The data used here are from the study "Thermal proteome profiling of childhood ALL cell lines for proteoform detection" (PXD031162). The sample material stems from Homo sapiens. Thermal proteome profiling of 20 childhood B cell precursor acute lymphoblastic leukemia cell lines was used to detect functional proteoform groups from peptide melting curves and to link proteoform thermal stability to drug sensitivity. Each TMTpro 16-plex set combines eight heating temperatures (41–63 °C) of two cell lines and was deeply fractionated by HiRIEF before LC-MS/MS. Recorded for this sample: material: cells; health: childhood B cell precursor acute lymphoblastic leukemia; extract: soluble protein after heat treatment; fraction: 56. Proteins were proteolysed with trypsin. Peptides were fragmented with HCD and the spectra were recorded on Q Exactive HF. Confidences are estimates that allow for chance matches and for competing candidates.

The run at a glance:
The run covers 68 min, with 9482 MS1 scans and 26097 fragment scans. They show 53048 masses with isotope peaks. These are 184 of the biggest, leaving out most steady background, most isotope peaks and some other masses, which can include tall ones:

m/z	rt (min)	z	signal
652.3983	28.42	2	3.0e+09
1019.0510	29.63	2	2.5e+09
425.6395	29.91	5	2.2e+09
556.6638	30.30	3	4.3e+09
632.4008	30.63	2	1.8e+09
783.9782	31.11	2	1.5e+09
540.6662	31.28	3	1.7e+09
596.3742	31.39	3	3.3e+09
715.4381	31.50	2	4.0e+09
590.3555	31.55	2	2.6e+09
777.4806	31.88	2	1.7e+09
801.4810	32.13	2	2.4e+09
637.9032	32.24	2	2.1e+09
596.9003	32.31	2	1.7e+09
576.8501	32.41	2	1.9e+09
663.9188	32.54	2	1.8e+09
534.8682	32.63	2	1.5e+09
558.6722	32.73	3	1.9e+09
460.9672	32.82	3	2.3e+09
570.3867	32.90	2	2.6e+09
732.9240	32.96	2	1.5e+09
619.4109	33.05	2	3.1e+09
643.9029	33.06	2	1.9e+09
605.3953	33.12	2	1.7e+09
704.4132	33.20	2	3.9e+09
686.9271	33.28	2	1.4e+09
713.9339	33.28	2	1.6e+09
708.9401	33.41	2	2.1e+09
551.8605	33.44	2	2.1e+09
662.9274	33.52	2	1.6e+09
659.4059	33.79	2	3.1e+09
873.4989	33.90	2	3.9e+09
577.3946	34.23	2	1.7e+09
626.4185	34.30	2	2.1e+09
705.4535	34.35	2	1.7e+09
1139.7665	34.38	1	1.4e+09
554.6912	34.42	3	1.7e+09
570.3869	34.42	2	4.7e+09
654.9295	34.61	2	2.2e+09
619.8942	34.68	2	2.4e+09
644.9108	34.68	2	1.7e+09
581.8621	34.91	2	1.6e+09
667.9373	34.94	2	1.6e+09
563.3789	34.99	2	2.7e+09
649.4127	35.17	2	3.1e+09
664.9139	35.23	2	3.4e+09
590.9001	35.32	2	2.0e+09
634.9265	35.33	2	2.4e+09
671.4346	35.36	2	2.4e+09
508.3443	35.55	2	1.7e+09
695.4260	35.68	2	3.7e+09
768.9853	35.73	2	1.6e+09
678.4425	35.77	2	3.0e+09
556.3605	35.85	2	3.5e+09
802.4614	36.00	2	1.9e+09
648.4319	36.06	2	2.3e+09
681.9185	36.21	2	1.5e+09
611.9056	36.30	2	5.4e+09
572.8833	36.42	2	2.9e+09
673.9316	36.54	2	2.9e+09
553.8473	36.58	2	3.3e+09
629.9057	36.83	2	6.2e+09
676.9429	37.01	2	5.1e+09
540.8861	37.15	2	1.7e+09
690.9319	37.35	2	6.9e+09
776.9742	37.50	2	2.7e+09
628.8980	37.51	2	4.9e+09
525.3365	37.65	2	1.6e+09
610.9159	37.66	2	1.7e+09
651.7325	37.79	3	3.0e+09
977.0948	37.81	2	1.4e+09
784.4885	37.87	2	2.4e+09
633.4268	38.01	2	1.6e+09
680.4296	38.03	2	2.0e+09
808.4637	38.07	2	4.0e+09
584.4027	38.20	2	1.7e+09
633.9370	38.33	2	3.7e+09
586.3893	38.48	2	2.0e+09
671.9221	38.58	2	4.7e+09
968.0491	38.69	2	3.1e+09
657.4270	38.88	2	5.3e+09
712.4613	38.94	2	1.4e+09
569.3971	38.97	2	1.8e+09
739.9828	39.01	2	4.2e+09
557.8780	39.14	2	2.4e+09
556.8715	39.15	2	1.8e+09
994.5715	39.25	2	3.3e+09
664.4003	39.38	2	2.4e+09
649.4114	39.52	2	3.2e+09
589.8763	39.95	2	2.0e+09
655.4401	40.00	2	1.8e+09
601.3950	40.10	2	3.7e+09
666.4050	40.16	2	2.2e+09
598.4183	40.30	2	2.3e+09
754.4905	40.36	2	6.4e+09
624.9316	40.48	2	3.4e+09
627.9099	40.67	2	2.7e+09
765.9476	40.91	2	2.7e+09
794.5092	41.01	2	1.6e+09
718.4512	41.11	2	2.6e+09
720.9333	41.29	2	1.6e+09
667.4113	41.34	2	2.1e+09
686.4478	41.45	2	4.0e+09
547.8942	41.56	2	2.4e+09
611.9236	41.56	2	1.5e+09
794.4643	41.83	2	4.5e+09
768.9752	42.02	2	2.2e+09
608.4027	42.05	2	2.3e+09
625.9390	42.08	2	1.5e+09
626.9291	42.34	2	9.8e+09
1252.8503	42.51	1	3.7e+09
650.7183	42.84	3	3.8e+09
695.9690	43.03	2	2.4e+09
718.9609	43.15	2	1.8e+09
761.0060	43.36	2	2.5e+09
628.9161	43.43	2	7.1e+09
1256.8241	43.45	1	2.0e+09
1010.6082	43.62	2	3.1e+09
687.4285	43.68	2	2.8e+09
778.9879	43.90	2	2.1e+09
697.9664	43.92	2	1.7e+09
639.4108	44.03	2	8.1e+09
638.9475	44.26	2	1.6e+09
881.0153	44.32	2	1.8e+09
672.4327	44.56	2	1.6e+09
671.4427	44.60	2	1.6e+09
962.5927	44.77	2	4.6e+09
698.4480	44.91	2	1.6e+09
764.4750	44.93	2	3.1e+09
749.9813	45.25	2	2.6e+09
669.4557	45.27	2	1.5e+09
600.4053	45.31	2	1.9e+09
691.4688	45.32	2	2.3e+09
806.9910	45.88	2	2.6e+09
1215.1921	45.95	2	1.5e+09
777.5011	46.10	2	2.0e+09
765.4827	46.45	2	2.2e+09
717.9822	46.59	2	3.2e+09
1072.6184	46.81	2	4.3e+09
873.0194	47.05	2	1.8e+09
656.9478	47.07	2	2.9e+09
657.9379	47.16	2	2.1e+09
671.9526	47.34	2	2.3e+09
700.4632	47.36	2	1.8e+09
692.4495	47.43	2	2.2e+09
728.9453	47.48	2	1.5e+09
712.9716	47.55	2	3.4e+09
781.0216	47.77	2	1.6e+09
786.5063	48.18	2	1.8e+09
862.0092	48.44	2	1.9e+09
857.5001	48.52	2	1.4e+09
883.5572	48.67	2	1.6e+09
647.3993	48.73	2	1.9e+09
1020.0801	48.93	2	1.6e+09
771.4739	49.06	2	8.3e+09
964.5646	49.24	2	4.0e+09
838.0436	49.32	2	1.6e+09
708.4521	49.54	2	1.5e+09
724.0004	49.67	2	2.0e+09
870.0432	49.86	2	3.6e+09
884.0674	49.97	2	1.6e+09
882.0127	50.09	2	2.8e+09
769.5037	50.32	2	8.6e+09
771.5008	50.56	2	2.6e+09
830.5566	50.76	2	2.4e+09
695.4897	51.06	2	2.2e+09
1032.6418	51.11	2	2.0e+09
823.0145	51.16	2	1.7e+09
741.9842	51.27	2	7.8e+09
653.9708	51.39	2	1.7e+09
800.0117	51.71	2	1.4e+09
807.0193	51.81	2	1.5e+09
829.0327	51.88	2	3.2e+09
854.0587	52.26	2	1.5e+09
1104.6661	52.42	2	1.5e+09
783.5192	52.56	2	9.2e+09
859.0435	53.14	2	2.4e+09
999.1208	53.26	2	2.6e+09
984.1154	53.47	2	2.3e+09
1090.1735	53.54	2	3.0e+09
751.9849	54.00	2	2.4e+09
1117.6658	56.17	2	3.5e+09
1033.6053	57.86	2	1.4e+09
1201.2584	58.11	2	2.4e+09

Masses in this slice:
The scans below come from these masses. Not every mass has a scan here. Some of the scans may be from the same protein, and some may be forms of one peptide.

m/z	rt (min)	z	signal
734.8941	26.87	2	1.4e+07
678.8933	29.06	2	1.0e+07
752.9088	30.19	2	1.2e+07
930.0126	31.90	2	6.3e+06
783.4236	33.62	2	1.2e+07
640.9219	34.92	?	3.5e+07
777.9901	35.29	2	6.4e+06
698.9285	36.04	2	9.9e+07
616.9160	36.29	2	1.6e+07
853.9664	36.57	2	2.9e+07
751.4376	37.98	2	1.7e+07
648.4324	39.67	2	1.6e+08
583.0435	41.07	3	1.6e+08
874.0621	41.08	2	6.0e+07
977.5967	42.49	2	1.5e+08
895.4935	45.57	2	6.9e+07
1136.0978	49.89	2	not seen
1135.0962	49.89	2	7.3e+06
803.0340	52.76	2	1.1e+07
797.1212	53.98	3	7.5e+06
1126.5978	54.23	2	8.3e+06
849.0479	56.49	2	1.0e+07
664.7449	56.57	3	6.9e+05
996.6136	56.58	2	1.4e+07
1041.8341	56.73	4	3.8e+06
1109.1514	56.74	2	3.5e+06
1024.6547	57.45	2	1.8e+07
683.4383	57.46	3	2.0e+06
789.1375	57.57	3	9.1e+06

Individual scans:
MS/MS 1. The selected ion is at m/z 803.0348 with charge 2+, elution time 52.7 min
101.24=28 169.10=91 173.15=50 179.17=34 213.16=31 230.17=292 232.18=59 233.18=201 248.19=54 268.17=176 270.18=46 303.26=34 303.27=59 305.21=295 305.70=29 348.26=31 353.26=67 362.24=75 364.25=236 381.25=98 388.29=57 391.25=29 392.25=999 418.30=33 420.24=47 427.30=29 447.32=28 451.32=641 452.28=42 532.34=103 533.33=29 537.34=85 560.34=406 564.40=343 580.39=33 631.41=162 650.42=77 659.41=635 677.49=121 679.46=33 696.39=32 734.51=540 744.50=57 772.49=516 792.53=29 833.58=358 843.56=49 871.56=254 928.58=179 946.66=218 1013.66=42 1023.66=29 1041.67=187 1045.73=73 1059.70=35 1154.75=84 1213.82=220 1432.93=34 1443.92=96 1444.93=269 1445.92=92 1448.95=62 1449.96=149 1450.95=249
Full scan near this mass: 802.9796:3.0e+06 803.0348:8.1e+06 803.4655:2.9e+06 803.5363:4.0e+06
Marked peaks:
451.32	y1 +K(tmtpro)
564.40	y2 +L
677.49	y3 +L
734.51	y4 +G
833.58	y5 +V
946.66	y6 +I
1045.73	y7 +V
1213.82	y9 +PA
392.25	b1 +(tmtpro)-S
560.34	b3 +PA
659.41	b4 +V
772.49	b5 +I
871.56	b6 +V
928.58	b7 +G
1041.67	b8 +L
1154.75	b9 +L
1023.66	b8-H2O
364.25	a1
532.34	a3
631.41	a4
843.56	a6
169.10	int(PA)
213.16	int(VI)
268.17	int(PAV)
270.18	int(IVG)
381.25	int(PAVI)
537.34	int(PAVIVG)
305.21	tag ion
Putative peptide: (tmtpro)-SPAVIVGLLK(tmtpro)
Chance of being right: 99%
From: D-3-phosphoglycerate dehydrogenase (PHGDH, O43175)

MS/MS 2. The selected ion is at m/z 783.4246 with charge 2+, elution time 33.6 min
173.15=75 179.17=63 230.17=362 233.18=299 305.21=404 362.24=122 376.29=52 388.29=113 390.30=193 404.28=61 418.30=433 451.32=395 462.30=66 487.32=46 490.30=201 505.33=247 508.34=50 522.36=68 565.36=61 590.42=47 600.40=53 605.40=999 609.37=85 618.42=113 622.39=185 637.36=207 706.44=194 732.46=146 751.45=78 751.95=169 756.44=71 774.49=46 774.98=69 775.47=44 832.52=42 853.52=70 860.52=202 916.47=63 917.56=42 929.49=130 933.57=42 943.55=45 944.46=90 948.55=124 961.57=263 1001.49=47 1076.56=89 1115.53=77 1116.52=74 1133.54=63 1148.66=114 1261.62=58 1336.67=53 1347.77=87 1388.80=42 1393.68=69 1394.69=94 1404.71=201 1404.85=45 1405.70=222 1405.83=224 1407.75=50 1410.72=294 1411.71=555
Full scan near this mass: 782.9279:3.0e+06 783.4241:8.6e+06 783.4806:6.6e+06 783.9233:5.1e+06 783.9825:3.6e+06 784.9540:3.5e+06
Marked peaks:
451.32	y1 +K(tmtpro)
565.36	y2 +N
622.39	y3 +G
929.49	y5 +FC(cam)
1076.56	y6 +F
362.24	b1 +(tmtpro)-G
490.30	b2 +Q
637.36	b3 +F
944.46	b5 +FC(cam)
1001.49	b6 +G
1115.53	b7 +N
462.30	a2
609.37	a3
916.47	a5
305.21	tag ion
Putative peptide: (tmtpro)-GQFFC(cam)GNK(tmtpro)
Chance of being right: 99%
From: Protein FRA10AC1 (FRA10AC1, Q70Z53)

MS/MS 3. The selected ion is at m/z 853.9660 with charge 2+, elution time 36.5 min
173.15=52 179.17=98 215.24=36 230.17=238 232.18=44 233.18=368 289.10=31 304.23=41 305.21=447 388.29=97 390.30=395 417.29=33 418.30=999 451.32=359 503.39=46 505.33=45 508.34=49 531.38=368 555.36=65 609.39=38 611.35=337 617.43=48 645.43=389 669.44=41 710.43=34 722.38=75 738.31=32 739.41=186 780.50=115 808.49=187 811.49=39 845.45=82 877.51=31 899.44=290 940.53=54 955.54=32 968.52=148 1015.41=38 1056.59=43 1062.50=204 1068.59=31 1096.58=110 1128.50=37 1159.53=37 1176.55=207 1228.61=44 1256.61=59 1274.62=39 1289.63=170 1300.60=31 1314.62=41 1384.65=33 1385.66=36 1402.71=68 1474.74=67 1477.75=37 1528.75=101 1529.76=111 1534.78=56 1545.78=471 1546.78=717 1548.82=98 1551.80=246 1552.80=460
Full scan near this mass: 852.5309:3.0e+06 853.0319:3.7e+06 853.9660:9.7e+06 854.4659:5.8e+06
Marked peaks:
451.32	y1 +K(tmtpro)
611.35	y2 +C(cam)
739.41	y3 +Q
899.44	y4 +C(cam)
1062.50	y5 +Y
1176.55	y6 +N
1289.63	y7 +L
418.30	b1 +(tmtpro)-L
531.38	b2 +L
645.43	b3 +N
808.49	b4 +Y
968.52	b5 +C(cam)
1096.58	b6 +Q
1256.61	b7 +C(cam)
722.38	y3-NH3
1159.53	y6-NH3
390.30	a1
503.39	a2
617.43	a3
780.50	a4
940.53	a5
1068.59	a6
1228.61	a7
845.45	prec-NH3 2+
289.10	int(C(cam)Q)
305.21	tag ion
Putative peptide: (tmtpro)-LLNYC(cam)QC(cam)K(tmtpro)
Chance of being right: 99%
From: AH receptor-interacting protein (AIP, O00170)

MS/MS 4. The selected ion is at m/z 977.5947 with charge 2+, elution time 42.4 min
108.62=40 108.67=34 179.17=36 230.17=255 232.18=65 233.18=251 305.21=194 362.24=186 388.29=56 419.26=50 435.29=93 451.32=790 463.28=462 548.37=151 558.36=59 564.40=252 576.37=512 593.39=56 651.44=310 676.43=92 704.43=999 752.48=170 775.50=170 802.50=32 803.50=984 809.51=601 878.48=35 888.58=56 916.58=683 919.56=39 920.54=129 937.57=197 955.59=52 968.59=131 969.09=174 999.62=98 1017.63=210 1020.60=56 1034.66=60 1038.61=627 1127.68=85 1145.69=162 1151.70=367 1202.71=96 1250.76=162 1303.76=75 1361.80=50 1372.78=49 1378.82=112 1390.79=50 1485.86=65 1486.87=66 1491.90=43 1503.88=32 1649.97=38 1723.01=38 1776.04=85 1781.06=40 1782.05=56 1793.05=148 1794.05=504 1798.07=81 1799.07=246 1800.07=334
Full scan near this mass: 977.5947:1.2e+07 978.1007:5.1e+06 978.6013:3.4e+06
Marked peaks:
451.32	y1 +K(tmtpro)
564.40	y2 +L
651.44	y3 +S
752.48	y4 +T
809.51	y5 +G
937.57	y6 +Q
1038.61	y7 +T
1151.70	y8 +I
1250.76	y9 +V
1378.82	y10 +Q
1491.90	y11 +I
362.24	b1 +(tmtpro)-G
463.28	b2 +T
576.37	b3 +I
704.43	b4 +Q
803.50	b5 +V
916.58	b6 +I
1017.63	b7 +T
1145.69	b8 +Q
1202.71	b9 +G
1303.76	b10 +T
1390.79	b11 +S
1503.88	b12 +L
919.56	y6-H2O
920.54	y6-NH3
1020.60	y7-H2O
1361.80	y10-NH3
558.36	b3-H2O
999.62	b7-H2O
1127.68	b8-H2O
1372.78	b11-H2O
1485.86	b12-H2O
435.29	a2
548.37	a3
676.43	a4
775.50	a5
888.58	a6
968.59	prec-H2O 2+
969.09	prec-NH3 2+
305.21	tag ion
1486.87	b12-H2O isotope
Putative peptide: (tmtpro)-GTIQVITQGTSLK(tmtpro)
Chance of being right: 99%
From: D-3-phosphoglycerate dehydrogenase (PHGDH, O43175)

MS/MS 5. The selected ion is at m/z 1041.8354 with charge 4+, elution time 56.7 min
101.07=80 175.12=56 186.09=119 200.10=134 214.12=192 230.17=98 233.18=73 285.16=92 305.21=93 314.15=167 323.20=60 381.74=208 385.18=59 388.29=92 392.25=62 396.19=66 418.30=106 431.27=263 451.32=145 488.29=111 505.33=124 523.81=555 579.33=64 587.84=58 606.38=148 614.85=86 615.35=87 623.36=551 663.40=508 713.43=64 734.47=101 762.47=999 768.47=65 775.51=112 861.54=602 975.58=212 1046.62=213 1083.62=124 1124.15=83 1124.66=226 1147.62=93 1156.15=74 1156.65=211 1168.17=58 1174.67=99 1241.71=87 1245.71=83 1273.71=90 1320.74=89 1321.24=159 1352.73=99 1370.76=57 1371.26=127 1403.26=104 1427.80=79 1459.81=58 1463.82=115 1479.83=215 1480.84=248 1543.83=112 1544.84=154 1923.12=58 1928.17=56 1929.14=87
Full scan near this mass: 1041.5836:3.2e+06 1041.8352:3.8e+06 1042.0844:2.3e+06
Marked peaks:
175.12	y1 +R
1147.62	y11
1543.83	y14 +PWI
1156.15	y18 2+
392.25	b1 +(tmtpro)-S
505.33	b2 +L
606.38	b3 +T
663.40	b4 +G
762.47	b5 +V
861.54	b6 +V
975.58	b7 +N
1046.62	b8 +A
1174.67	b9 +Q
1245.71	b10 +A
713.43	y7-CH4SO
1083.62	y11-CH4SO
1479.83	y14-CH4SO
1124.15	y18-CH4SO 2+
734.47	a5
285.16	int(VNA)
314.15	int(NAQ)
385.18	int(NAQA)
768.47	int(PHTK(tmtpro))
101.07	imm(Q)
305.21	tag ion
1124.66	y18-CH4SO 2+ isotope
1156.65	y18 2+ isotope
1480.84	y14-CH4SO isotope
1544.84	y14 isotope
Putative peptide: (tmtpro)-SLTGVVNAQALTSAFSPHTK(tmtpro)PWIGLAEALGTLM(ox)R picked at isotope +2
Chance of being right: 90%
From: D-3-phosphoglycerate dehydrogenase (PHGDH, O43175)

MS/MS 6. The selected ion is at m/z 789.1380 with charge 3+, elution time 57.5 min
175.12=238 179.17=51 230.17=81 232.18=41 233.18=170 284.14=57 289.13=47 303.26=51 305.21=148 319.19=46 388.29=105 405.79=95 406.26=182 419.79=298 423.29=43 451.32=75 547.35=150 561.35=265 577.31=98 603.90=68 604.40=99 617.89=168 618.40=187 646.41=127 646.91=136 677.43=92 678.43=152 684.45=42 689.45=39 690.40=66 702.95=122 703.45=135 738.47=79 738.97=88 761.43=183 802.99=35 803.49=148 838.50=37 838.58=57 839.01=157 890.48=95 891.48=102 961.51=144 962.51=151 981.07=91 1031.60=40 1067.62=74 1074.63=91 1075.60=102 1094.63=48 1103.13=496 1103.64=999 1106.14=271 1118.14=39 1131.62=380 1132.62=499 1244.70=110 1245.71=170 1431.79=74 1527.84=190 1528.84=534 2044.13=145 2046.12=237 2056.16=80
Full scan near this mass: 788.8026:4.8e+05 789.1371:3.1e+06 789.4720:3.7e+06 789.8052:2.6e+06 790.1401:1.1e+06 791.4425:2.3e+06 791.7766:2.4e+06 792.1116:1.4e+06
Marked peaks:
175.12	y1 +R
577.31	y5
690.40	y6 +L
761.43	y7 +A
890.48	y8 +E
961.51	y9 +A
1131.62	y11 +GL
1244.70	y12 +I
1527.84	y14 +PW
406.26	b1 +(tmtpro)-T
419.79	b2 2+ +K(tmtpro)
561.35	b4 2+ +PW
617.89	b5 2+ +I
646.41	b6 2+ +G
702.95	b7 2+ +L
738.47	b8 2+ +A
802.99	b9 2+ +E
838.50	b10 2+ +A
289.13	y2-NH3
305.21	tag ion
618.40	b5 2+ isotope
646.91	b6 2+ isotope
703.45	b7 2+ isotope
738.97	b8 2+ isotope
891.48	y8 isotope
962.51	y9 isotope
1132.62	y11 isotope
Putative peptide: (tmtpro)-TK(tmtpro)PWIGLAEALGTLMR
Chance of being right: 99%
From: D-3-phosphoglycerate dehydrogenase (PHGDH, O43175)

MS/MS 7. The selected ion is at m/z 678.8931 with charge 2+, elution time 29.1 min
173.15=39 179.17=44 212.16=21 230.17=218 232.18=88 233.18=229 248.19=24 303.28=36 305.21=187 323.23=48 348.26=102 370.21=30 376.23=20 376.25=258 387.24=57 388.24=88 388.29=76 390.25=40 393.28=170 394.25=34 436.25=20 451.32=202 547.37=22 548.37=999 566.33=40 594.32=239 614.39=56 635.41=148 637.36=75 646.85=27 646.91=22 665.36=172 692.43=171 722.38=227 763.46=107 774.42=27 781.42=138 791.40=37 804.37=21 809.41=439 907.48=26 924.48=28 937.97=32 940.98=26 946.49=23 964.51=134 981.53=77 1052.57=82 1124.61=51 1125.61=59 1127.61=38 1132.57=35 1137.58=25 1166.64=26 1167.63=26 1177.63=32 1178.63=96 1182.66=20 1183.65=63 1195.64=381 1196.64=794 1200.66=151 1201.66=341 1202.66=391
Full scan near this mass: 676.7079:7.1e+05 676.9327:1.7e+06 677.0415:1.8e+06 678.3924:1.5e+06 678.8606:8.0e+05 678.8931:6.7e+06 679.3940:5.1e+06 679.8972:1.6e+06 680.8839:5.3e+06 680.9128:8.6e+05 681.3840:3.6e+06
Marked peaks:
451.32	y1 +K(tmtpro)
548.37	y2 +P
635.41	y3 +S
692.43	y4 +G
763.46	y5 +A
981.53	y6 +W(diox)
376.25	b1 +(tmtpro)-A
594.32	b2 +W(diox)
665.36	b3 +A
722.38	b4 +G
809.41	b5 +S
964.51	y6-NH3
791.40	b5-H2O
348.26	a1
566.33	a2
637.36	a3
781.42	a5
305.21	tag ion
Putative peptide: (tmtpro)-AW(diox)AGSPK(tmtpro)
Chance of being right: 90%
From: D-3-phosphoglycerate dehydrogenase (PHGDH, O43175)

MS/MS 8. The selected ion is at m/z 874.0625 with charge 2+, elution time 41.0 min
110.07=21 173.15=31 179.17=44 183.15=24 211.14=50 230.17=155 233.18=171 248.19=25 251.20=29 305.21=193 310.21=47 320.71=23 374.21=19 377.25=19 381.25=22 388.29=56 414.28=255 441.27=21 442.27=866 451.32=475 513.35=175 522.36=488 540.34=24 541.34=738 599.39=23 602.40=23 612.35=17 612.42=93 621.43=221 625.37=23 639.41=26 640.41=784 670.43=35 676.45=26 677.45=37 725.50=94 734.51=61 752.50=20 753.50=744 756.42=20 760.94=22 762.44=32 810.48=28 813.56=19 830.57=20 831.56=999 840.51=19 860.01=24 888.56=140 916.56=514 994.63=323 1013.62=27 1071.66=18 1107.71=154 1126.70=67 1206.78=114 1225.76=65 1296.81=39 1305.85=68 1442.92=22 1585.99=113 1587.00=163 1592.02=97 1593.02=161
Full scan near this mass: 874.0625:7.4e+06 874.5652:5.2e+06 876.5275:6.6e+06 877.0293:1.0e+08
Marked peaks:
451.32	y1 +K(tmtpro)
522.36	y2 +A
621.43	y3 +V
734.51	y4 +L
831.56	y5 +P
994.63	y6 +Y
1107.71	y7 +L
1206.78	y8 +V
1305.85	y9 +V
442.27	b1 +(tmtpro)-H
541.34	b2 +V
640.41	b3 +V
753.50	b4 +L
916.56	b5 +Y
1013.62	b6 +P
1126.70	b7 +L
1225.76	b8 +V
1296.81	b9 +A
414.28	a1
513.35	a2
612.42	a3
725.50	a4
888.56	a5
183.15	int(PL-CO)
211.14	int(PL)
310.21	int(PLV)
374.21	int(LYP)
381.25	int(PLVA)
110.07	imm(H)
305.21	tag ion
Putative peptide: (tmtpro)-HVVLYPLVAK(tmtpro)
Chance of being right: 99%
From: AH receptor-interacting protein (AIP, O00170)

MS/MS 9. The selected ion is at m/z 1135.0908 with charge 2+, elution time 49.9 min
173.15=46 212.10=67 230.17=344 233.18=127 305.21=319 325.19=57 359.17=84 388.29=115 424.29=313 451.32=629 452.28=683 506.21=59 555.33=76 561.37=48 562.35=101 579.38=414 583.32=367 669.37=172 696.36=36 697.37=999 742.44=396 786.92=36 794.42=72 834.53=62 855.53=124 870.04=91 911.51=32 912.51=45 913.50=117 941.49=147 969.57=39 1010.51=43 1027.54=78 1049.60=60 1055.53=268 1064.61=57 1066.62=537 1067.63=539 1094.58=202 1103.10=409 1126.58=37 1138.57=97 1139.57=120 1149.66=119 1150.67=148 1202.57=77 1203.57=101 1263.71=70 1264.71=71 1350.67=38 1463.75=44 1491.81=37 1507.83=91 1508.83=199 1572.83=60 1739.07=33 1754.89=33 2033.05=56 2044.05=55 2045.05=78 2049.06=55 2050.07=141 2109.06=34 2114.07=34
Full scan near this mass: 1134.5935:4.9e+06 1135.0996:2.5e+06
Marked peaks:
451.32	y1 +K(tmtpro)
579.38	y2 +Q
742.44	y3 +Y
855.53	y4 +L
969.57	y5 +N
1066.62	y6 +P
452.28	b1 +(tmtpro)-F
583.32	b2 +M
697.37	b3 +N
794.42	b4 +P
941.49	b5 +F
1055.53	b6 +N
1202.57	b7 +M(ox)
561.37	y2-H2O
562.35	y2-NH3
1049.60	y6-NH3
1149.66	y7-CH4SO
1263.71	y8-CH4SO
1507.83	y10-CH4SO
1138.57	b7-CH4SO
424.29	a1
555.33	a2
669.37	a3
913.50	a5
1027.54	a6
212.10	int(NP)
325.19	int(PNL)
359.17	int(NPF)
506.21	int(PFNM(ox))
305.21	tag ion
1067.63	y6 isotope
1139.57	b7-CH4SO isotope
1150.67	y7-CH4SO isotope
1203.57	b7 isotope
1264.71	y8-CH4SO isotope
1508.83	y10-CH4SO isotope
Putative peptide: (tmtpro)-FMNPFNM(ox)PNLYQK(tmtpro) picked at isotope +1
Chance of being right: 85%
From: Stress-induced-phosphoprotein 1 (STIP1, P31948)

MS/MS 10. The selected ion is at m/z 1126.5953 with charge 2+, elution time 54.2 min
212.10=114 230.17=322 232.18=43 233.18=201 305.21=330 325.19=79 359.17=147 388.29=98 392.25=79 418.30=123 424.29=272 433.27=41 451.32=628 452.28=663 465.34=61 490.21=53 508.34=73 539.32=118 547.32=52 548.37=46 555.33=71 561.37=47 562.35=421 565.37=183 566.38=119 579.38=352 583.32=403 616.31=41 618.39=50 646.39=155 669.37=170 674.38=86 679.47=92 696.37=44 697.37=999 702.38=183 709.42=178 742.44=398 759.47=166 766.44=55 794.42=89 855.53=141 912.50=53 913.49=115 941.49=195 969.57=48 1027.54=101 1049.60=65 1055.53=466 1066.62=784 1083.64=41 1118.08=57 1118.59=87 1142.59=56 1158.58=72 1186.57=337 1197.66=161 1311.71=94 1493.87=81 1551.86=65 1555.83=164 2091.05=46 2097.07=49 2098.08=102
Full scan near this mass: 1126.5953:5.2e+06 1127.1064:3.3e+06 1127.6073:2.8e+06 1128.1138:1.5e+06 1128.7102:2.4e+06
Marked peaks:
451.32	y1 +K(tmtpro)
579.38	y2 +Q
742.44	y3 +Y
855.53	y4 +L
969.57	y5 +N
1066.62	y6 +P
1197.66	y7 +M
1311.71	y8 +N
1555.83	y10 +PF
452.28	b1 +(tmtpro)-F
583.32	b2 +M
697.37	b3 +N
794.42	b4 +P
941.49	b5 +F
1055.53	b6 +N
1186.57	b7 +M
561.37	y2-H2O
562.35	y2-NH3
1049.60	y6-NH3
424.29	a1
555.33	a2
669.37	a3
913.49	a5
1027.54	a6
1158.58	a7
1118.08	prec-NH3 2+
212.10	int(NP)
325.19	int(PNL)
359.17	int(NPF)
490.21	int(MNPF)
616.31	int(PNLYQ)
305.21	tag ion
1118.59	prec-NH3 2+ isotope
Putative peptide: (tmtpro)-FMNPFNMPNLYQK(tmtpro)
Chance of being right: 99%
From: Stress-induced-phosphoprotein 1 (STIP1, P31948)

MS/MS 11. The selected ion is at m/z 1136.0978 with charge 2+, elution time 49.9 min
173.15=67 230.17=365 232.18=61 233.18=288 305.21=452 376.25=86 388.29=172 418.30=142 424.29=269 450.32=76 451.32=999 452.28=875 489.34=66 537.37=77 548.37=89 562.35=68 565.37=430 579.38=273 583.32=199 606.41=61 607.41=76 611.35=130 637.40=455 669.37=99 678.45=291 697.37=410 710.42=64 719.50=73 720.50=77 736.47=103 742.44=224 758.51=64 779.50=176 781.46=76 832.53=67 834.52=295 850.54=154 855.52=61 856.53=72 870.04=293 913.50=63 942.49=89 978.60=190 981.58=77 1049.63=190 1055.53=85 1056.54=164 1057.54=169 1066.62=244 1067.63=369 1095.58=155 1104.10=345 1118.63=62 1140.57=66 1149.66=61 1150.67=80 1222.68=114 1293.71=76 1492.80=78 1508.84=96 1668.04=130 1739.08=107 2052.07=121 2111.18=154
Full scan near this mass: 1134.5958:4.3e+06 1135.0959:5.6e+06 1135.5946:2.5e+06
Marked peaks:
451.32	y1 +K(tmtpro)
579.38	y2 +Q
742.44	y3 +Y
855.52	y4 +L
1066.62	y6 +PN
452.28	b1 +(tmtpro)-F
583.32	b2 +M
697.37	b3 +N
1055.53	b6 +PFN
562.35	y2-NH3
1149.66	y7-CH4SO
424.29	a1
669.37	a3
305.21	tag ion
856.53	y4 isotope
1056.54	b6 isotope
1057.54	b6 2nd isotope
1067.63	y6 isotope
1150.67	y7-CH4SO isotope
Putative peptide: (tmtpro)-FMNPFNM(ox)PNLYQK(tmtpro) picked at isotope +3
Chance of being right: 98%
From: Stress-induced-phosphoprotein 1 (STIP1, P31948)

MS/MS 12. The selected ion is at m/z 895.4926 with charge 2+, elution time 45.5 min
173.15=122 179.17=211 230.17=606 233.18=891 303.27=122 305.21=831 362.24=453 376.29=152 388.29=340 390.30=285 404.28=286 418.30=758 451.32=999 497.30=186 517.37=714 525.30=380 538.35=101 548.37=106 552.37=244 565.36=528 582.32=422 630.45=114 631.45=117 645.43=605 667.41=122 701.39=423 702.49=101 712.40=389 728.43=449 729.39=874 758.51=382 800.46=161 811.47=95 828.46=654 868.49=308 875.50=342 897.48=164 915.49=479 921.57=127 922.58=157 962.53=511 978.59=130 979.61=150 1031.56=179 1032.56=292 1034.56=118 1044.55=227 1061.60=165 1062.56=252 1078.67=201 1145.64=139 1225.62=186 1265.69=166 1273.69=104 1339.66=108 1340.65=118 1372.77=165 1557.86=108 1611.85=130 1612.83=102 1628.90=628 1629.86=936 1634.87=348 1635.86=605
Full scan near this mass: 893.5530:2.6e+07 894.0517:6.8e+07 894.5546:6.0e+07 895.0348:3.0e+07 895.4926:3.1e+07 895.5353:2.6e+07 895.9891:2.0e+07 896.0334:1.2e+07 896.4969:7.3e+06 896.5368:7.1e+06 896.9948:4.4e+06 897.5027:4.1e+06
Marked peaks:
451.32	y1 +K(tmtpro)
565.36	y2 +N
728.43	y3 +Y
875.50	y4 +F
962.53	y5 +S
1061.60	y6 +V
1265.69	y8 +GF
362.24	b1 +(tmtpro)-G
525.30	b2 +Y
582.32	b3 +G
729.39	b4 +F
828.46	b5 +V
915.49	b6 +S
1062.56	b7 +F
1225.62	b8 +Y
1339.66	b9 +N
897.48	b6-H2O
1044.55	b7-H2O
497.30	a2
701.39	a4
800.46	a5
1034.56	a7
305.21	tag ion
1340.65	b9 isotope
Putative peptide: (tmtpro)-GYGFVSFYNK(tmtpro)
Chance of being right: 99%
From: Nucleolysin TIAR (TIAL1, Q01085)
Looks chimeric with: (tmtpro)-LVQLYGVC(cam)TK(tmtpro), charge 2, m/z 895.03; its peaks: b2 517.37, y2 552.37, b3 645.43, y3 712.40, b4 758.51, y4 811.47, y5 868.49, b5 921.57, b6 978.59, y6 1031.56

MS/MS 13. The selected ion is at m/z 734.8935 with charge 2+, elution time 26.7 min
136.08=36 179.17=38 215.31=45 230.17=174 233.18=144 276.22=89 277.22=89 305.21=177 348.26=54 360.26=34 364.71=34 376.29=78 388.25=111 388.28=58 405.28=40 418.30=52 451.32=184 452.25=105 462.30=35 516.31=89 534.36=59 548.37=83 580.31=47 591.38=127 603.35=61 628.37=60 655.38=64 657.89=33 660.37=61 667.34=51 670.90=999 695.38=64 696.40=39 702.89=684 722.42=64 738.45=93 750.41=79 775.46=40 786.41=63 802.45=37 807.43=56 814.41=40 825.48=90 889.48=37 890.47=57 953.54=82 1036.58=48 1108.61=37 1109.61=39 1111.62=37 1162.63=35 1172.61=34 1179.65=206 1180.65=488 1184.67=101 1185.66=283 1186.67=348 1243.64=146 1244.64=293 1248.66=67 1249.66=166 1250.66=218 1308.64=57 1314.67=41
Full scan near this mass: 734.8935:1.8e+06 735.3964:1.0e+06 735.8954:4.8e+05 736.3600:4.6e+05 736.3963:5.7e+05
Marked peaks:
451.32	y1 +K(tmtpro)
655.38	y3 +GM(ox)
802.45	y4 +F
889.48	y5 +S
452.25	b1 +(tmtpro)-M(ox)
580.31	b2 +Q
667.34	b3 +S
814.41	b4 +F
534.36	y2-CH4SO
591.38	y3-CH4SO
738.45	y4-CH4SO
825.48	y5-CH4SO
953.54	y6-CH4SO
516.31	b2-CH4SO
603.35	b3-CH4SO
750.41	b4-CH4SO
807.43	b5-CH4SO
786.41	a4
702.89	prec-CH4SO 2+
305.21	tag ion
Putative peptide: (tmtpro)-M(ox)QSFGM(ox)K(tmtpro)
Chance of being right: 90%
From: D-3-phosphoglycerate dehydrogenase (PHGDH, O43175)

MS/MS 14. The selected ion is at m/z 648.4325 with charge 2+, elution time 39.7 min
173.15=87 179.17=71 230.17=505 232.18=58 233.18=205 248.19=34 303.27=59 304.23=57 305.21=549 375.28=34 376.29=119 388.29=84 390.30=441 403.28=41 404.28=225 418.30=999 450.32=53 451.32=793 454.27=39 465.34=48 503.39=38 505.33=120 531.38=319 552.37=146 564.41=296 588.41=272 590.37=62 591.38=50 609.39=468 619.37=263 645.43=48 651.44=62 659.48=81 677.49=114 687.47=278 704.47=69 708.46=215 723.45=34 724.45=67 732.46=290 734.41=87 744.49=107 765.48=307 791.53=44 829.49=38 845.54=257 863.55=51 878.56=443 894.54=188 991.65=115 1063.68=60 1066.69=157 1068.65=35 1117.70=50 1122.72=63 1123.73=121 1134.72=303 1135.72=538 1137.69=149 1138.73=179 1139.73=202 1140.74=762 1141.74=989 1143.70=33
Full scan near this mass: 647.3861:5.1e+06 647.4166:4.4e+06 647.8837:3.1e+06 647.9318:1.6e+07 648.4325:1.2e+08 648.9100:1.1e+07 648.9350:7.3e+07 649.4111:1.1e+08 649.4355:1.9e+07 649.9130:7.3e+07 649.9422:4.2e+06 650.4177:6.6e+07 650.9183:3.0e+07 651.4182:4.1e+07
Marked peaks:
451.32	y1 +K(tmtpro)
552.37	y2 +T
609.39	y3 +G
708.46	y4 +V
765.48	y5 +G
878.56	y6 +L
418.30	b1 +(tmtpro)-L
531.38	b2 +L
588.41	b3 +G
687.47	b4 +V
744.49	b5 +G
845.54	b6 +T
591.38	y3-H2O
390.30	a1
503.39	a2
659.48	a4
305.21	tag ion
Putative peptide: (tmtpro)-LLGVGTK(tmtpro)
Chance of being right: 50%
Could also be: (tmtpro)-LIGVGTK(tmtpro), 50%
From: Eukaryotic translation initiation factor 2 subunit 3B (EIF2S3B, Q2VIR3) (or a close relative)

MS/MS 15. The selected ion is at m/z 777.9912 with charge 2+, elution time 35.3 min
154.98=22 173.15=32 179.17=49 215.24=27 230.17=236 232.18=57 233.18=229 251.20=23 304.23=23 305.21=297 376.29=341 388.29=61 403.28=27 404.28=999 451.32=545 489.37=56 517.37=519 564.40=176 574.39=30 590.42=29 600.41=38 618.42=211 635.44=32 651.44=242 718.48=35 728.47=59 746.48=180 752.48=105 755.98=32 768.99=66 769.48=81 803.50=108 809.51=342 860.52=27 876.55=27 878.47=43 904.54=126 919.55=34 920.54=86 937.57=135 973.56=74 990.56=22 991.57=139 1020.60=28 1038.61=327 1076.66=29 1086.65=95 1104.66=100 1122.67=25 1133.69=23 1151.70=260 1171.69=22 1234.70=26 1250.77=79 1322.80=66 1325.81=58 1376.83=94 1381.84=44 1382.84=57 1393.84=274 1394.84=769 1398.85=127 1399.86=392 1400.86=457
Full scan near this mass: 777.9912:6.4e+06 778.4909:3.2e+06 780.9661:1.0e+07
Compared with scan 4, the neutral mass is about 399.21 Da lighter. Recurring here: that scan's y1, y2, y3, y4, y5, y6, y7 and y8. Moved by the same mass: that scan's b5 to 404.28 (b1 here), b6 to 517.37 (b2 here), b7 to 618.42 (b3 here), b8 to 746.48 (b4 here), b9 to 803.50 (b5 here).
Marked peaks:
451.32	y1 +K(tmtpro)
564.40	y2 +L
651.44	y3 +S
752.48	y4 +T
809.51	y5 +G
937.57	y6 +Q
1038.61	y7 +T
1151.70	y8 +I
404.28	b1 +(tmtpro)-V
517.37	b2 +I
618.42	b3 +T
746.48	b4 +Q
803.50	b5 +G
904.54	b6 +T
991.57	b7 +S
1104.66	b8 +L
919.55	y6-H2O
920.54	y6-NH3
1020.60	y7-H2O
1133.69	y8-H2O
600.41	b3-H2O
728.47	b4-H2O
973.56	b7-H2O
1086.65	b8-H2O
376.29	a1
489.37	a2
590.42	a3
718.48	a4
876.55	a6
1076.66	a8
768.99	prec-H2O 2+
769.48	prec-NH3 2+
305.21	tag ion
Putative peptide: (tmtpro)-VITQGTSLK(tmtpro)
Chance of being right: 99%
From: D-3-phosphoglycerate dehydrogenase (PHGDH, O43175)

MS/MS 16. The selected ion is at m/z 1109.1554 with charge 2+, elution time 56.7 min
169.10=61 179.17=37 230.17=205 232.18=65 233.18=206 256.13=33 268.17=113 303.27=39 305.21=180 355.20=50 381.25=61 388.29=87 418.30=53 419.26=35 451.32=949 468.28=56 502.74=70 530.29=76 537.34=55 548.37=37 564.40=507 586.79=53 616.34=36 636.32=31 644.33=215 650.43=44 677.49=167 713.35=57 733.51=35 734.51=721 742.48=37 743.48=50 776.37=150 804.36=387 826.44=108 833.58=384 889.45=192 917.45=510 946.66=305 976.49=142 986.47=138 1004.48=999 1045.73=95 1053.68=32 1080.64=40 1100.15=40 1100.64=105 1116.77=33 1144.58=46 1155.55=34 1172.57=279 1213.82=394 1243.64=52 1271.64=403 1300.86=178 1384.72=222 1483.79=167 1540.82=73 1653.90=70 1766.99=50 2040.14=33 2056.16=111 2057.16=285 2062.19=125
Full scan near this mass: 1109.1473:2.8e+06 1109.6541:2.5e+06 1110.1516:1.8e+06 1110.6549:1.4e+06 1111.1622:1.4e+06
Marked peaks:
451.32	y1 +K(tmtpro)
564.40	y2 +L
677.49	y3 +L
734.51	y4 +G
833.58	y5 +V
946.66	y6 +I
1045.73	y7 +V
1116.77	y8 +A
1213.82	y9 +P
1300.86	y10 +S
419.26	b1 +(tmtpro)-N
644.33	b4 +AGN(-nh3)
804.36	b5 +C(cam)
917.45	b6 +L
1004.48	b7 +S
1172.57	b9 +PA
1271.64	b10 +V
1384.72	b11 +I
1483.79	b12 +V
1540.82	b13 +G
1653.90	b14 +L
1766.99	b15 +L
530.29	b3-NH3
986.47	b7-H2O
1155.55	b9-NH3
616.34	a4
776.37	a5
889.45	a6
976.49	a7
1144.58	a9
1243.64	a10
1100.15	prec-H2O 2+
1100.64	prec-NH3 2+
169.10	int(PA)
256.13	int(SPA)
268.17	int(PAV)
355.20	int(SPAV)
381.25	int(PAVI)
537.34	int(PAVIVG)
305.21	tag ion
Putative peptide: (tmtpro)-NAGN(-nh3)C(cam)LSPAVIVGLLK(tmtpro)
Chance of being right: 30%
Could also be: (tmtpro)-N(-nh3)AGNC(cam)LSPAVIVGLLK(tmtpro), 25%
From: D-3-phosphoglycerate dehydrogenase (PHGDH, O43175), if the peptide is right

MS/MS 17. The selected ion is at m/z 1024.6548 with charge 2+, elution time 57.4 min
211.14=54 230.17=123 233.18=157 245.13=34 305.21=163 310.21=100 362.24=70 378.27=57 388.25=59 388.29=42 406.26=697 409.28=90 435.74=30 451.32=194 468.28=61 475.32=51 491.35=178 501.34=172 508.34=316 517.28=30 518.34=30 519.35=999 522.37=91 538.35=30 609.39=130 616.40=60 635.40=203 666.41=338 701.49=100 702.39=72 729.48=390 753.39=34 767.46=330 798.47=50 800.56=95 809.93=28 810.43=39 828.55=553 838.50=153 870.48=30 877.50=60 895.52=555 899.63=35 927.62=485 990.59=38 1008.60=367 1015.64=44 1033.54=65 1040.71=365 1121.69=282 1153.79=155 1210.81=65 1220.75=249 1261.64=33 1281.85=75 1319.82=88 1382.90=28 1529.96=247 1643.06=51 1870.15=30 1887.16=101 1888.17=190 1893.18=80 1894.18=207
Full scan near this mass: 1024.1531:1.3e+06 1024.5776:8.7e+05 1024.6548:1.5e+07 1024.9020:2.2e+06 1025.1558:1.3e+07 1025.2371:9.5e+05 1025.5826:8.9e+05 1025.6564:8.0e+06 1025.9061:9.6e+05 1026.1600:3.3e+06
Marked peaks:
451.32	y1 +K(tmtpro)
508.34	y2 +G
609.39	y3 +T
666.41	y4 +G
767.46	y5 +T
838.50	y6 +A
895.52	y7 +G
1008.60	y8 +L
1121.69	y9 +I
1220.75	y10 +V
1319.82	y11 +V
1529.96	y13 +PL
1643.06	y14 +L
406.26	b1 +(tmtpro)-T
519.35	b2 +L
616.40	b3 +P
729.48	b4 +L
828.55	b5 +V
927.62	b6 +V
1040.71	b7 +I
1153.79	b8 +L
1210.81	b9 +G
1281.85	b10 +A
1382.90	b11 +T
877.50	y7-H2O
990.59	y8-H2O
501.34	b2-H2O
378.27	a1
491.35	a2
701.49	a4
800.56	a5
899.63	a6
1015.64	prec-H2O 2+
211.14	int(LP)
310.21	int(PLV)
409.28	int(PLVV)
522.37	int(PLVVI)
305.21	tag ion
Putative peptide: (tmtpro)-TLPLVVILGATGTGK(tmtpro)
Chance of being right: 99%
From: tRNA dimethylallyltransferase (TRIT1, Q9H3H1)

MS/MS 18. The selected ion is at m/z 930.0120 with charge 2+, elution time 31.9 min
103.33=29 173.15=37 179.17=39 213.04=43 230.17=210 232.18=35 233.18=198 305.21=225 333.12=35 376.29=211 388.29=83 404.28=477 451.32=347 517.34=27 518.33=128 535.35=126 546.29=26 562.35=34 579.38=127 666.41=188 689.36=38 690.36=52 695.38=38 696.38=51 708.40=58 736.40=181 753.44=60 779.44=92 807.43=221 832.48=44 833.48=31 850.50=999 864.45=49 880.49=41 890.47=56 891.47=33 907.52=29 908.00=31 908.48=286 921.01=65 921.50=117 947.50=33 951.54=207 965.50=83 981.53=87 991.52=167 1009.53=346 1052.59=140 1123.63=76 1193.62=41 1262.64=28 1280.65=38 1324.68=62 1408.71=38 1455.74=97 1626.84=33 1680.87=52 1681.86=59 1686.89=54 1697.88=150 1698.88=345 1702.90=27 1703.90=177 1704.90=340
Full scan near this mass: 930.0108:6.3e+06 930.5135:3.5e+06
Marked peaks:
451.32	y1 +K(tmtpro)
579.38	y2 +Q
666.41	y3 +S
753.44	y4 +S
850.50	y5 +P
951.54	y6 +T
1052.59	y7 +T
1123.63	y8 +A
1455.74	y10 +NW(diox)
404.28	b1 +(tmtpro)-V
518.33	b2 +N
736.40	b3 +W(diox)
807.43	b4 +A
908.48	b5 +T
1009.53	b6 +T
1193.62	b8 +PS
1280.65	b9 +S
1408.71	b10 +Q
562.35	y2-NH3
832.48	y5-H2O
833.48	y5-NH3
1324.68	y9-NH3
890.47	b5-H2O
991.52	b6-H2O
1262.64	b9-H2O
376.29	a1
708.40	a3
779.44	a4
880.49	a5
981.53	a6
921.01	prec-H2O 2+
921.50	prec-NH3 2+
333.12	int(NW(diox))
305.21	tag ion
Putative peptide: (tmtpro)-VNW(diox)ATTPSSQK(tmtpro)
Chance of being right: 90%
From: Nucleolysin TIAR (TIAL1, Q01085) (or a close relative)

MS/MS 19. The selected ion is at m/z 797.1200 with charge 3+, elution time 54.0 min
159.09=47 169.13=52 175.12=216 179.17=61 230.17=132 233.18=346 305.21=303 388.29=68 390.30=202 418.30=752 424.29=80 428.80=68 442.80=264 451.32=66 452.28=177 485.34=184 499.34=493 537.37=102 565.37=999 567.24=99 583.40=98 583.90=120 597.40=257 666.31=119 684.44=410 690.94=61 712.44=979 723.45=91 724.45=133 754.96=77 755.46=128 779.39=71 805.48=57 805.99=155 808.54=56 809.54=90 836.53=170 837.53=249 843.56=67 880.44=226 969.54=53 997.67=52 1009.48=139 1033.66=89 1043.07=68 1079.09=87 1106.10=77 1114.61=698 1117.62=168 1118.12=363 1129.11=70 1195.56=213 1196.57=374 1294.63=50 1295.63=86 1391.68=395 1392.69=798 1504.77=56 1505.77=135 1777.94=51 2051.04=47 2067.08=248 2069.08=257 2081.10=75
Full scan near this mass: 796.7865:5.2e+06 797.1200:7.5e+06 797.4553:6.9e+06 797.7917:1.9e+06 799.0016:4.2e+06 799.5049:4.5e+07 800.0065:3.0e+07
Marked peaks:
175.12	y1 +R
567.24	y4 +C(cam)TM
666.31	y5 +V
779.39	y6 +I
880.44	y7 +T
1009.48	y8 +E
1195.56	y9 +W
1294.63	y10 +V
1391.68	y11 +P
1504.77	y12 +L
452.28	b1 +(tmtpro)-F
442.80	b2 2+ +K(tmtpro)
997.67	b3 +L
499.34	b3 2+
597.40	b5 2+ +PV
754.96	b7 2+ +WE
805.48	b8 2+ +T
424.29	a1
159.09	imm(W)
305.21	tag ion
755.46	b7 2+ isotope
805.99	b8 2+ isotope
1196.57	y9 isotope
1295.63	y10 isotope
1392.69	y11 isotope
1505.77	y12 isotope
Putative peptide: (tmtpro)-FK(tmtpro)LPVWETIVC(cam)TMR picked at isotope +1
Chance of being right: 99%
From: AH receptor-interacting protein (AIP, O00170)

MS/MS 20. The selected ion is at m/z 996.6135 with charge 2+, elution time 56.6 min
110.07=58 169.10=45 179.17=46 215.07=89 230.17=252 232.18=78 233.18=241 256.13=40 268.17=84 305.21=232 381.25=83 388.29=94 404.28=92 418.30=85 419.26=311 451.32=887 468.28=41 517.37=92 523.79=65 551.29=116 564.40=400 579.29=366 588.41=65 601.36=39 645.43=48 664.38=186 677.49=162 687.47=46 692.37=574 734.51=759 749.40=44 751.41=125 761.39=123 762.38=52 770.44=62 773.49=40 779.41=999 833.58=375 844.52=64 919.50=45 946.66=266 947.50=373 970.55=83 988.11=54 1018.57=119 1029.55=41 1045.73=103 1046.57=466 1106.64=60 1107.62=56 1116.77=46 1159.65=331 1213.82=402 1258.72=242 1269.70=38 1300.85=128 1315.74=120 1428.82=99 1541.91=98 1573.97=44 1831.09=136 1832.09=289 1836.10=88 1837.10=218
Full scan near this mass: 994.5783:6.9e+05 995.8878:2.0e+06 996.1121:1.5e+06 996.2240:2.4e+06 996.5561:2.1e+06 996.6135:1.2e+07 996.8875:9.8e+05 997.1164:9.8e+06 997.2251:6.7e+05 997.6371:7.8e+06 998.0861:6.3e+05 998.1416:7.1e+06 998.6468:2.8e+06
Relative to scan 1, this peptide measures about 387.16 Da heavier. Recurring here: that scan's y1, y2, y3, y4, y5, y6, y7 and y9. Moved by the same mass: that scan's b1 to 779.41 (b4 here), b3 to 947.50 (b6 here), b4 to 1046.57 (b7 here), b5 to 1159.65 (b8 here), b6 to 1258.72 (b9 here).
Marked peaks:
451.32	y1 +K(tmtpro)
564.40	y2 +L
677.49	y3 +L
734.51	y4 +G
833.58	y5 +V
946.66	y6 +I
1045.73	y7 +V
1116.77	y8 +A
1213.82	y9 +P
1300.85	y10 +S
1573.97	y12 +C(cam)L
419.26	b1 +(tmtpro)-N
579.29	b2 +C(cam)
692.37	b3 +L
779.41	b4 +S
947.50	b6 +PA
1046.57	b7 +V
1159.65	b8 +I
1258.72	b9 +V
1315.74	b10 +G
1428.82	b11 +L
1541.91	b12 +L
761.39	b4-H2O
762.38	b4-NH3
1029.55	b7-NH3
551.29	a2
664.38	a3
751.41	a4
919.50	a6
1018.57	a7
988.11	prec-NH3 2+
169.10	int(PA)
256.13	int(SPA)
268.17	int(PAV)
381.25	int(PAVI)
305.21	tag ion
Putative peptide: (tmtpro)-NC(cam)LSPAVIVGLLK(tmtpro)
Chance of being right: 99%
From: D-3-phosphoglycerate dehydrogenase (PHGDH, O43175)

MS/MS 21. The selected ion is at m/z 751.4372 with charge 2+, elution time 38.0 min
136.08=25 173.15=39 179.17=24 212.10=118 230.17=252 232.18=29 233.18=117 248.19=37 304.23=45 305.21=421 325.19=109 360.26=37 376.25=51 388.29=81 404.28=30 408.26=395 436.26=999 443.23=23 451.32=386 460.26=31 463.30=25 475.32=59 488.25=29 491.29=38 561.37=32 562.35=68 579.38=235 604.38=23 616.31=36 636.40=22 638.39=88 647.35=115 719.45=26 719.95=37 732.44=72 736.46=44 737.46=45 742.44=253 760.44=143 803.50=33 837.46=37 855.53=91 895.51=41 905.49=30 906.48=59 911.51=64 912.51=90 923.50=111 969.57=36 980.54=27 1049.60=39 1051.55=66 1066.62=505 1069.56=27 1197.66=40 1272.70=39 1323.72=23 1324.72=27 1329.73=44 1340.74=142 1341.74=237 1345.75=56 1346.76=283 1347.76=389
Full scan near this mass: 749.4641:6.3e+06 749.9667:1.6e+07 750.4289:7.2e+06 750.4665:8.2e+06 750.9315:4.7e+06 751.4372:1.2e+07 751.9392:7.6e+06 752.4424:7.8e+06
Relative to scan 10, this peptide measures about 750.32 Da lighter. The peaks in common include scan 10's y1, y2, y3, y4, y5 and y6. Moved by the same mass: that scan's b7 to 436.26 (b1 here).
Marked peaks:
451.32	y1 +K(tmtpro)
579.38	y2 +Q
742.44	y3 +Y
855.53	y4 +L
969.57	y5 +N
1066.62	y6 +P
436.26	b1 +(tmtpro)-M
647.35	b3 +PN
760.44	b4 +L
923.50	b5 +Y
1051.55	b6 +Q
561.37	y2-H2O
562.35	y2-NH3
1049.60	y6-NH3
905.49	b5-H2O
408.26	a1
732.44	a4
895.51	a5
212.10	int(PN)
325.19	int(PNL)
488.25	int(PNLY)
616.31	int(PNLYQ)
136.08	imm(Y)
305.21	tag ion
Putative peptide: (tmtpro)-MPNLYQK(tmtpro)
Chance of being right: 99%
From: Stress-induced-phosphoprotein 1 (STIP1, P31948)

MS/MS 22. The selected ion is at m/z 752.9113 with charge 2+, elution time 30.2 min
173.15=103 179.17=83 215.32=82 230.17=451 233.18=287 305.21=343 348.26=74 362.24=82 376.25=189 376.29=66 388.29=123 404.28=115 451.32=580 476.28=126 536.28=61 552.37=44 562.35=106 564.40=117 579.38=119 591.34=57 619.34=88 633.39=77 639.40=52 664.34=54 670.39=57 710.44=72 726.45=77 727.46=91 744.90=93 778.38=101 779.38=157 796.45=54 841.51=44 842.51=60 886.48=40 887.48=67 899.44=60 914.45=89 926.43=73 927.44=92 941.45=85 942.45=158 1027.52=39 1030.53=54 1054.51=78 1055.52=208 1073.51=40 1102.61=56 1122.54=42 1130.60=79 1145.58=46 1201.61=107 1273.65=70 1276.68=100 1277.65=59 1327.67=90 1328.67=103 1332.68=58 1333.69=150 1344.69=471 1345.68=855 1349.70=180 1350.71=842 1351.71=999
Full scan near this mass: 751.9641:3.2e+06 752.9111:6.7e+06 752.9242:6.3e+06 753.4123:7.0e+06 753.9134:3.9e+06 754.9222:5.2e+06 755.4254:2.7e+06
Marked peaks:
451.32	y1 +K(tmtpro)
579.38	y2 +Q
726.45	y3 +F
886.48	y4 +C(cam)
362.24	b1 +(tmtpro)-G
476.28	b2 +N
619.34	b3 +E(me)
926.43	b5 +C(cam)F
562.35	y2-NH3
591.34	a3
305.21	tag ion
Putative peptide: (tmtpro)-GNE(me)C(cam)FQK(tmtpro)
Chance of being right: 90%
From: Stress-induced-phosphoprotein 1 (STIP1, P31948)

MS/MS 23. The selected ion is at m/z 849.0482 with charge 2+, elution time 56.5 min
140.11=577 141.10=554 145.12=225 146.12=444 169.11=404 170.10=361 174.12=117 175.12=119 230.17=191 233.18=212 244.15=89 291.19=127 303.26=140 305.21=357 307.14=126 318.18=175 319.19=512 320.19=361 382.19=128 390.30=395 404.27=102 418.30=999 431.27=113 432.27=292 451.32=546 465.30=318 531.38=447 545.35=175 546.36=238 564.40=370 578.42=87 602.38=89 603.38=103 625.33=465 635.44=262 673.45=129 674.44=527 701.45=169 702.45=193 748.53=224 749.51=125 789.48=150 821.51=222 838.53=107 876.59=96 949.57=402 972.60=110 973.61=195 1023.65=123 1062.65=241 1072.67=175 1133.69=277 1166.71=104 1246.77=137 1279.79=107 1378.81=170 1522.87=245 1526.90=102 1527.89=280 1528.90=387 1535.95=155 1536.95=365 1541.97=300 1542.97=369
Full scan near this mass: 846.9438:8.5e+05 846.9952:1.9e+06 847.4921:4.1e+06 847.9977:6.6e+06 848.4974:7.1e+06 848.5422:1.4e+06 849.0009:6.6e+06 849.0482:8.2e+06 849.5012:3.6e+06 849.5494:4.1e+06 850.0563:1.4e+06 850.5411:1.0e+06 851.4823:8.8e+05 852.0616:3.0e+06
Marked peaks:
451.32	y1 +K(tmtpro)
564.40	y2 +L
635.44	y3 +A
748.53	y4 +L
876.59	y5 +Q
1023.65	y6 +F
1166.71	y7 +E(me)
1279.79	y8 +L
418.30	b1 +(tmtpro)-L
531.38	b2 +L
674.44	b3 +E(me)
821.51	b4 +F
949.57	b5 +Q
1062.65	b6 +L
1133.69	b7 +A
1246.77	b8 +L
390.30	a1
305.21	tag ion
Putative peptide: (tmtpro)-LLE(me)FQLALK(tmtpro)
Chance of being right: 90%
From: Stress-induced-phosphoprotein 1 (STIP1, P31948)

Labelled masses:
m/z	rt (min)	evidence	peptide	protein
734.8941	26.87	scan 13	(tmtpro)-M(ox)QSFGM(ox)K(tmtpro)	PHGDH
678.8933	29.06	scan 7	(tmtpro)-AW(diox)AGSPK(tmtpro)	PHGDH
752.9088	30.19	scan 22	(tmtpro)-GNE(me)C(cam)FQK(tmtpro)	STIP1
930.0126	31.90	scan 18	(tmtpro)-VNW(diox)ATTPSSQK(tmtpro)	TIAL1 (or a close relative)
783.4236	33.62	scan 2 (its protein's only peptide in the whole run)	(tmtpro)-GQFFC(cam)GNK(tmtpro)	FRA10AC1 (rests on one peptide)
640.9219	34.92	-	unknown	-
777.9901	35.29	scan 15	(tmtpro)-VITQGTSLK(tmtpro)	PHGDH
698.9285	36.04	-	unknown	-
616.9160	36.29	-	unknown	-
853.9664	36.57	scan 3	(tmtpro)-LLNYC(cam)QC(cam)K(tmtpro)	AIP
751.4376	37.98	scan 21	(tmtpro)-MPNLYQK(tmtpro)	STIP1
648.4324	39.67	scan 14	(tmtpro)-LLGVGTK(tmtpro) (I or L uncertain)	EIF2S3B (or a close relative)
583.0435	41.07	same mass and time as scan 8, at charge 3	(tmtpro)-HVVLYPLVAK(tmtpro)	AIP
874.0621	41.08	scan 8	(tmtpro)-HVVLYPLVAK(tmtpro)	AIP
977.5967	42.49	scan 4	(tmtpro)-GTIQVITQGTSLK(tmtpro)	PHGDH
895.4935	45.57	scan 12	(tmtpro)-GYGFVSFYNK(tmtpro)	TIAL1
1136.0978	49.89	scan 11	(tmtpro)-FMNPFNM(ox)PNLYQK(tmtpro) picked at isotope +3	STIP1
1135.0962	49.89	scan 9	(tmtpro)-FMNPFNM(ox)PNLYQK(tmtpro) picked at isotope +1	STIP1
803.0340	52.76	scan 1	(tmtpro)-SPAVIVGLLK(tmtpro)	PHGDH
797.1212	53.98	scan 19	(tmtpro)-FK(tmtpro)LPVWETIVC(cam)TMR picked at isotope +1	AIP
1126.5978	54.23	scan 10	(tmtpro)-FMNPFNMPNLYQK(tmtpro)	STIP1
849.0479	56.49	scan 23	(tmtpro)-LLE(me)FQLALK(tmtpro)	STIP1
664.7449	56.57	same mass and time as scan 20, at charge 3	(tmtpro)-NC(cam)LSPAVIVGLLK(tmtpro)	PHGDH
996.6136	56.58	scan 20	(tmtpro)-NC(cam)LSPAVIVGLLK(tmtpro)	PHGDH
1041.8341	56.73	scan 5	(tmtpro)-SLTGVVNAQALTSAFSPHTK(tmtpro)PWIGLAEALGTLM(ox)R picked at isotope +2	PHGDH
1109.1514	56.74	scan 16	(tmtpro)-NAGN(-nh3)C(cam)LSPAVIVGLLK(tmtpro) (only a guess)	PHGDH, if the peptide is right
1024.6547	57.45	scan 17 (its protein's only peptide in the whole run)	(tmtpro)-TLPLVVILGATGTGK(tmtpro)	TRIT1 (rests on one peptide)
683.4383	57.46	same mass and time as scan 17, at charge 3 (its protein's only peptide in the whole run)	(tmtpro)-TLPLVVILGATGTGK(tmtpro)	TRIT1 (rests on one peptide)
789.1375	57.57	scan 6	(tmtpro)-TK(tmtpro)PWIGLAEALGTLMR	PHGDH

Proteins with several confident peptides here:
- Scans 1, 4, 5, 6, 7, 13, 15 and 20: 8 peptides of D-3-phosphoglycerate dehydrogenase (PHGDH, O43175). These scans cover residues 164-170, 311-364 and 368-380 of its 533 residues. Scan 16 may belong here too.
- Scans 3, 8 and 19: 3 peptides of AH receptor-interacting protein (AIP, O00170). These scans cover residues 68-81, 94-103 and 234-241 of its 330 residues.
- Scans 9, 10, 11, 21, 22 and 23: 4 peptides of Stress-induced-phosphoprotein 1 (STIP1, P31948). These scans cover residues 124-136, 367-373 and 407-415 of its 543 residues.
- Scans 12 and 18: 2 peptides of Nucleolysin TIAR (TIAL1, Q01085). These scans cover residues 80-90 and 139-148 of its 375 residues. 1 of the peptides could also come from a close relative.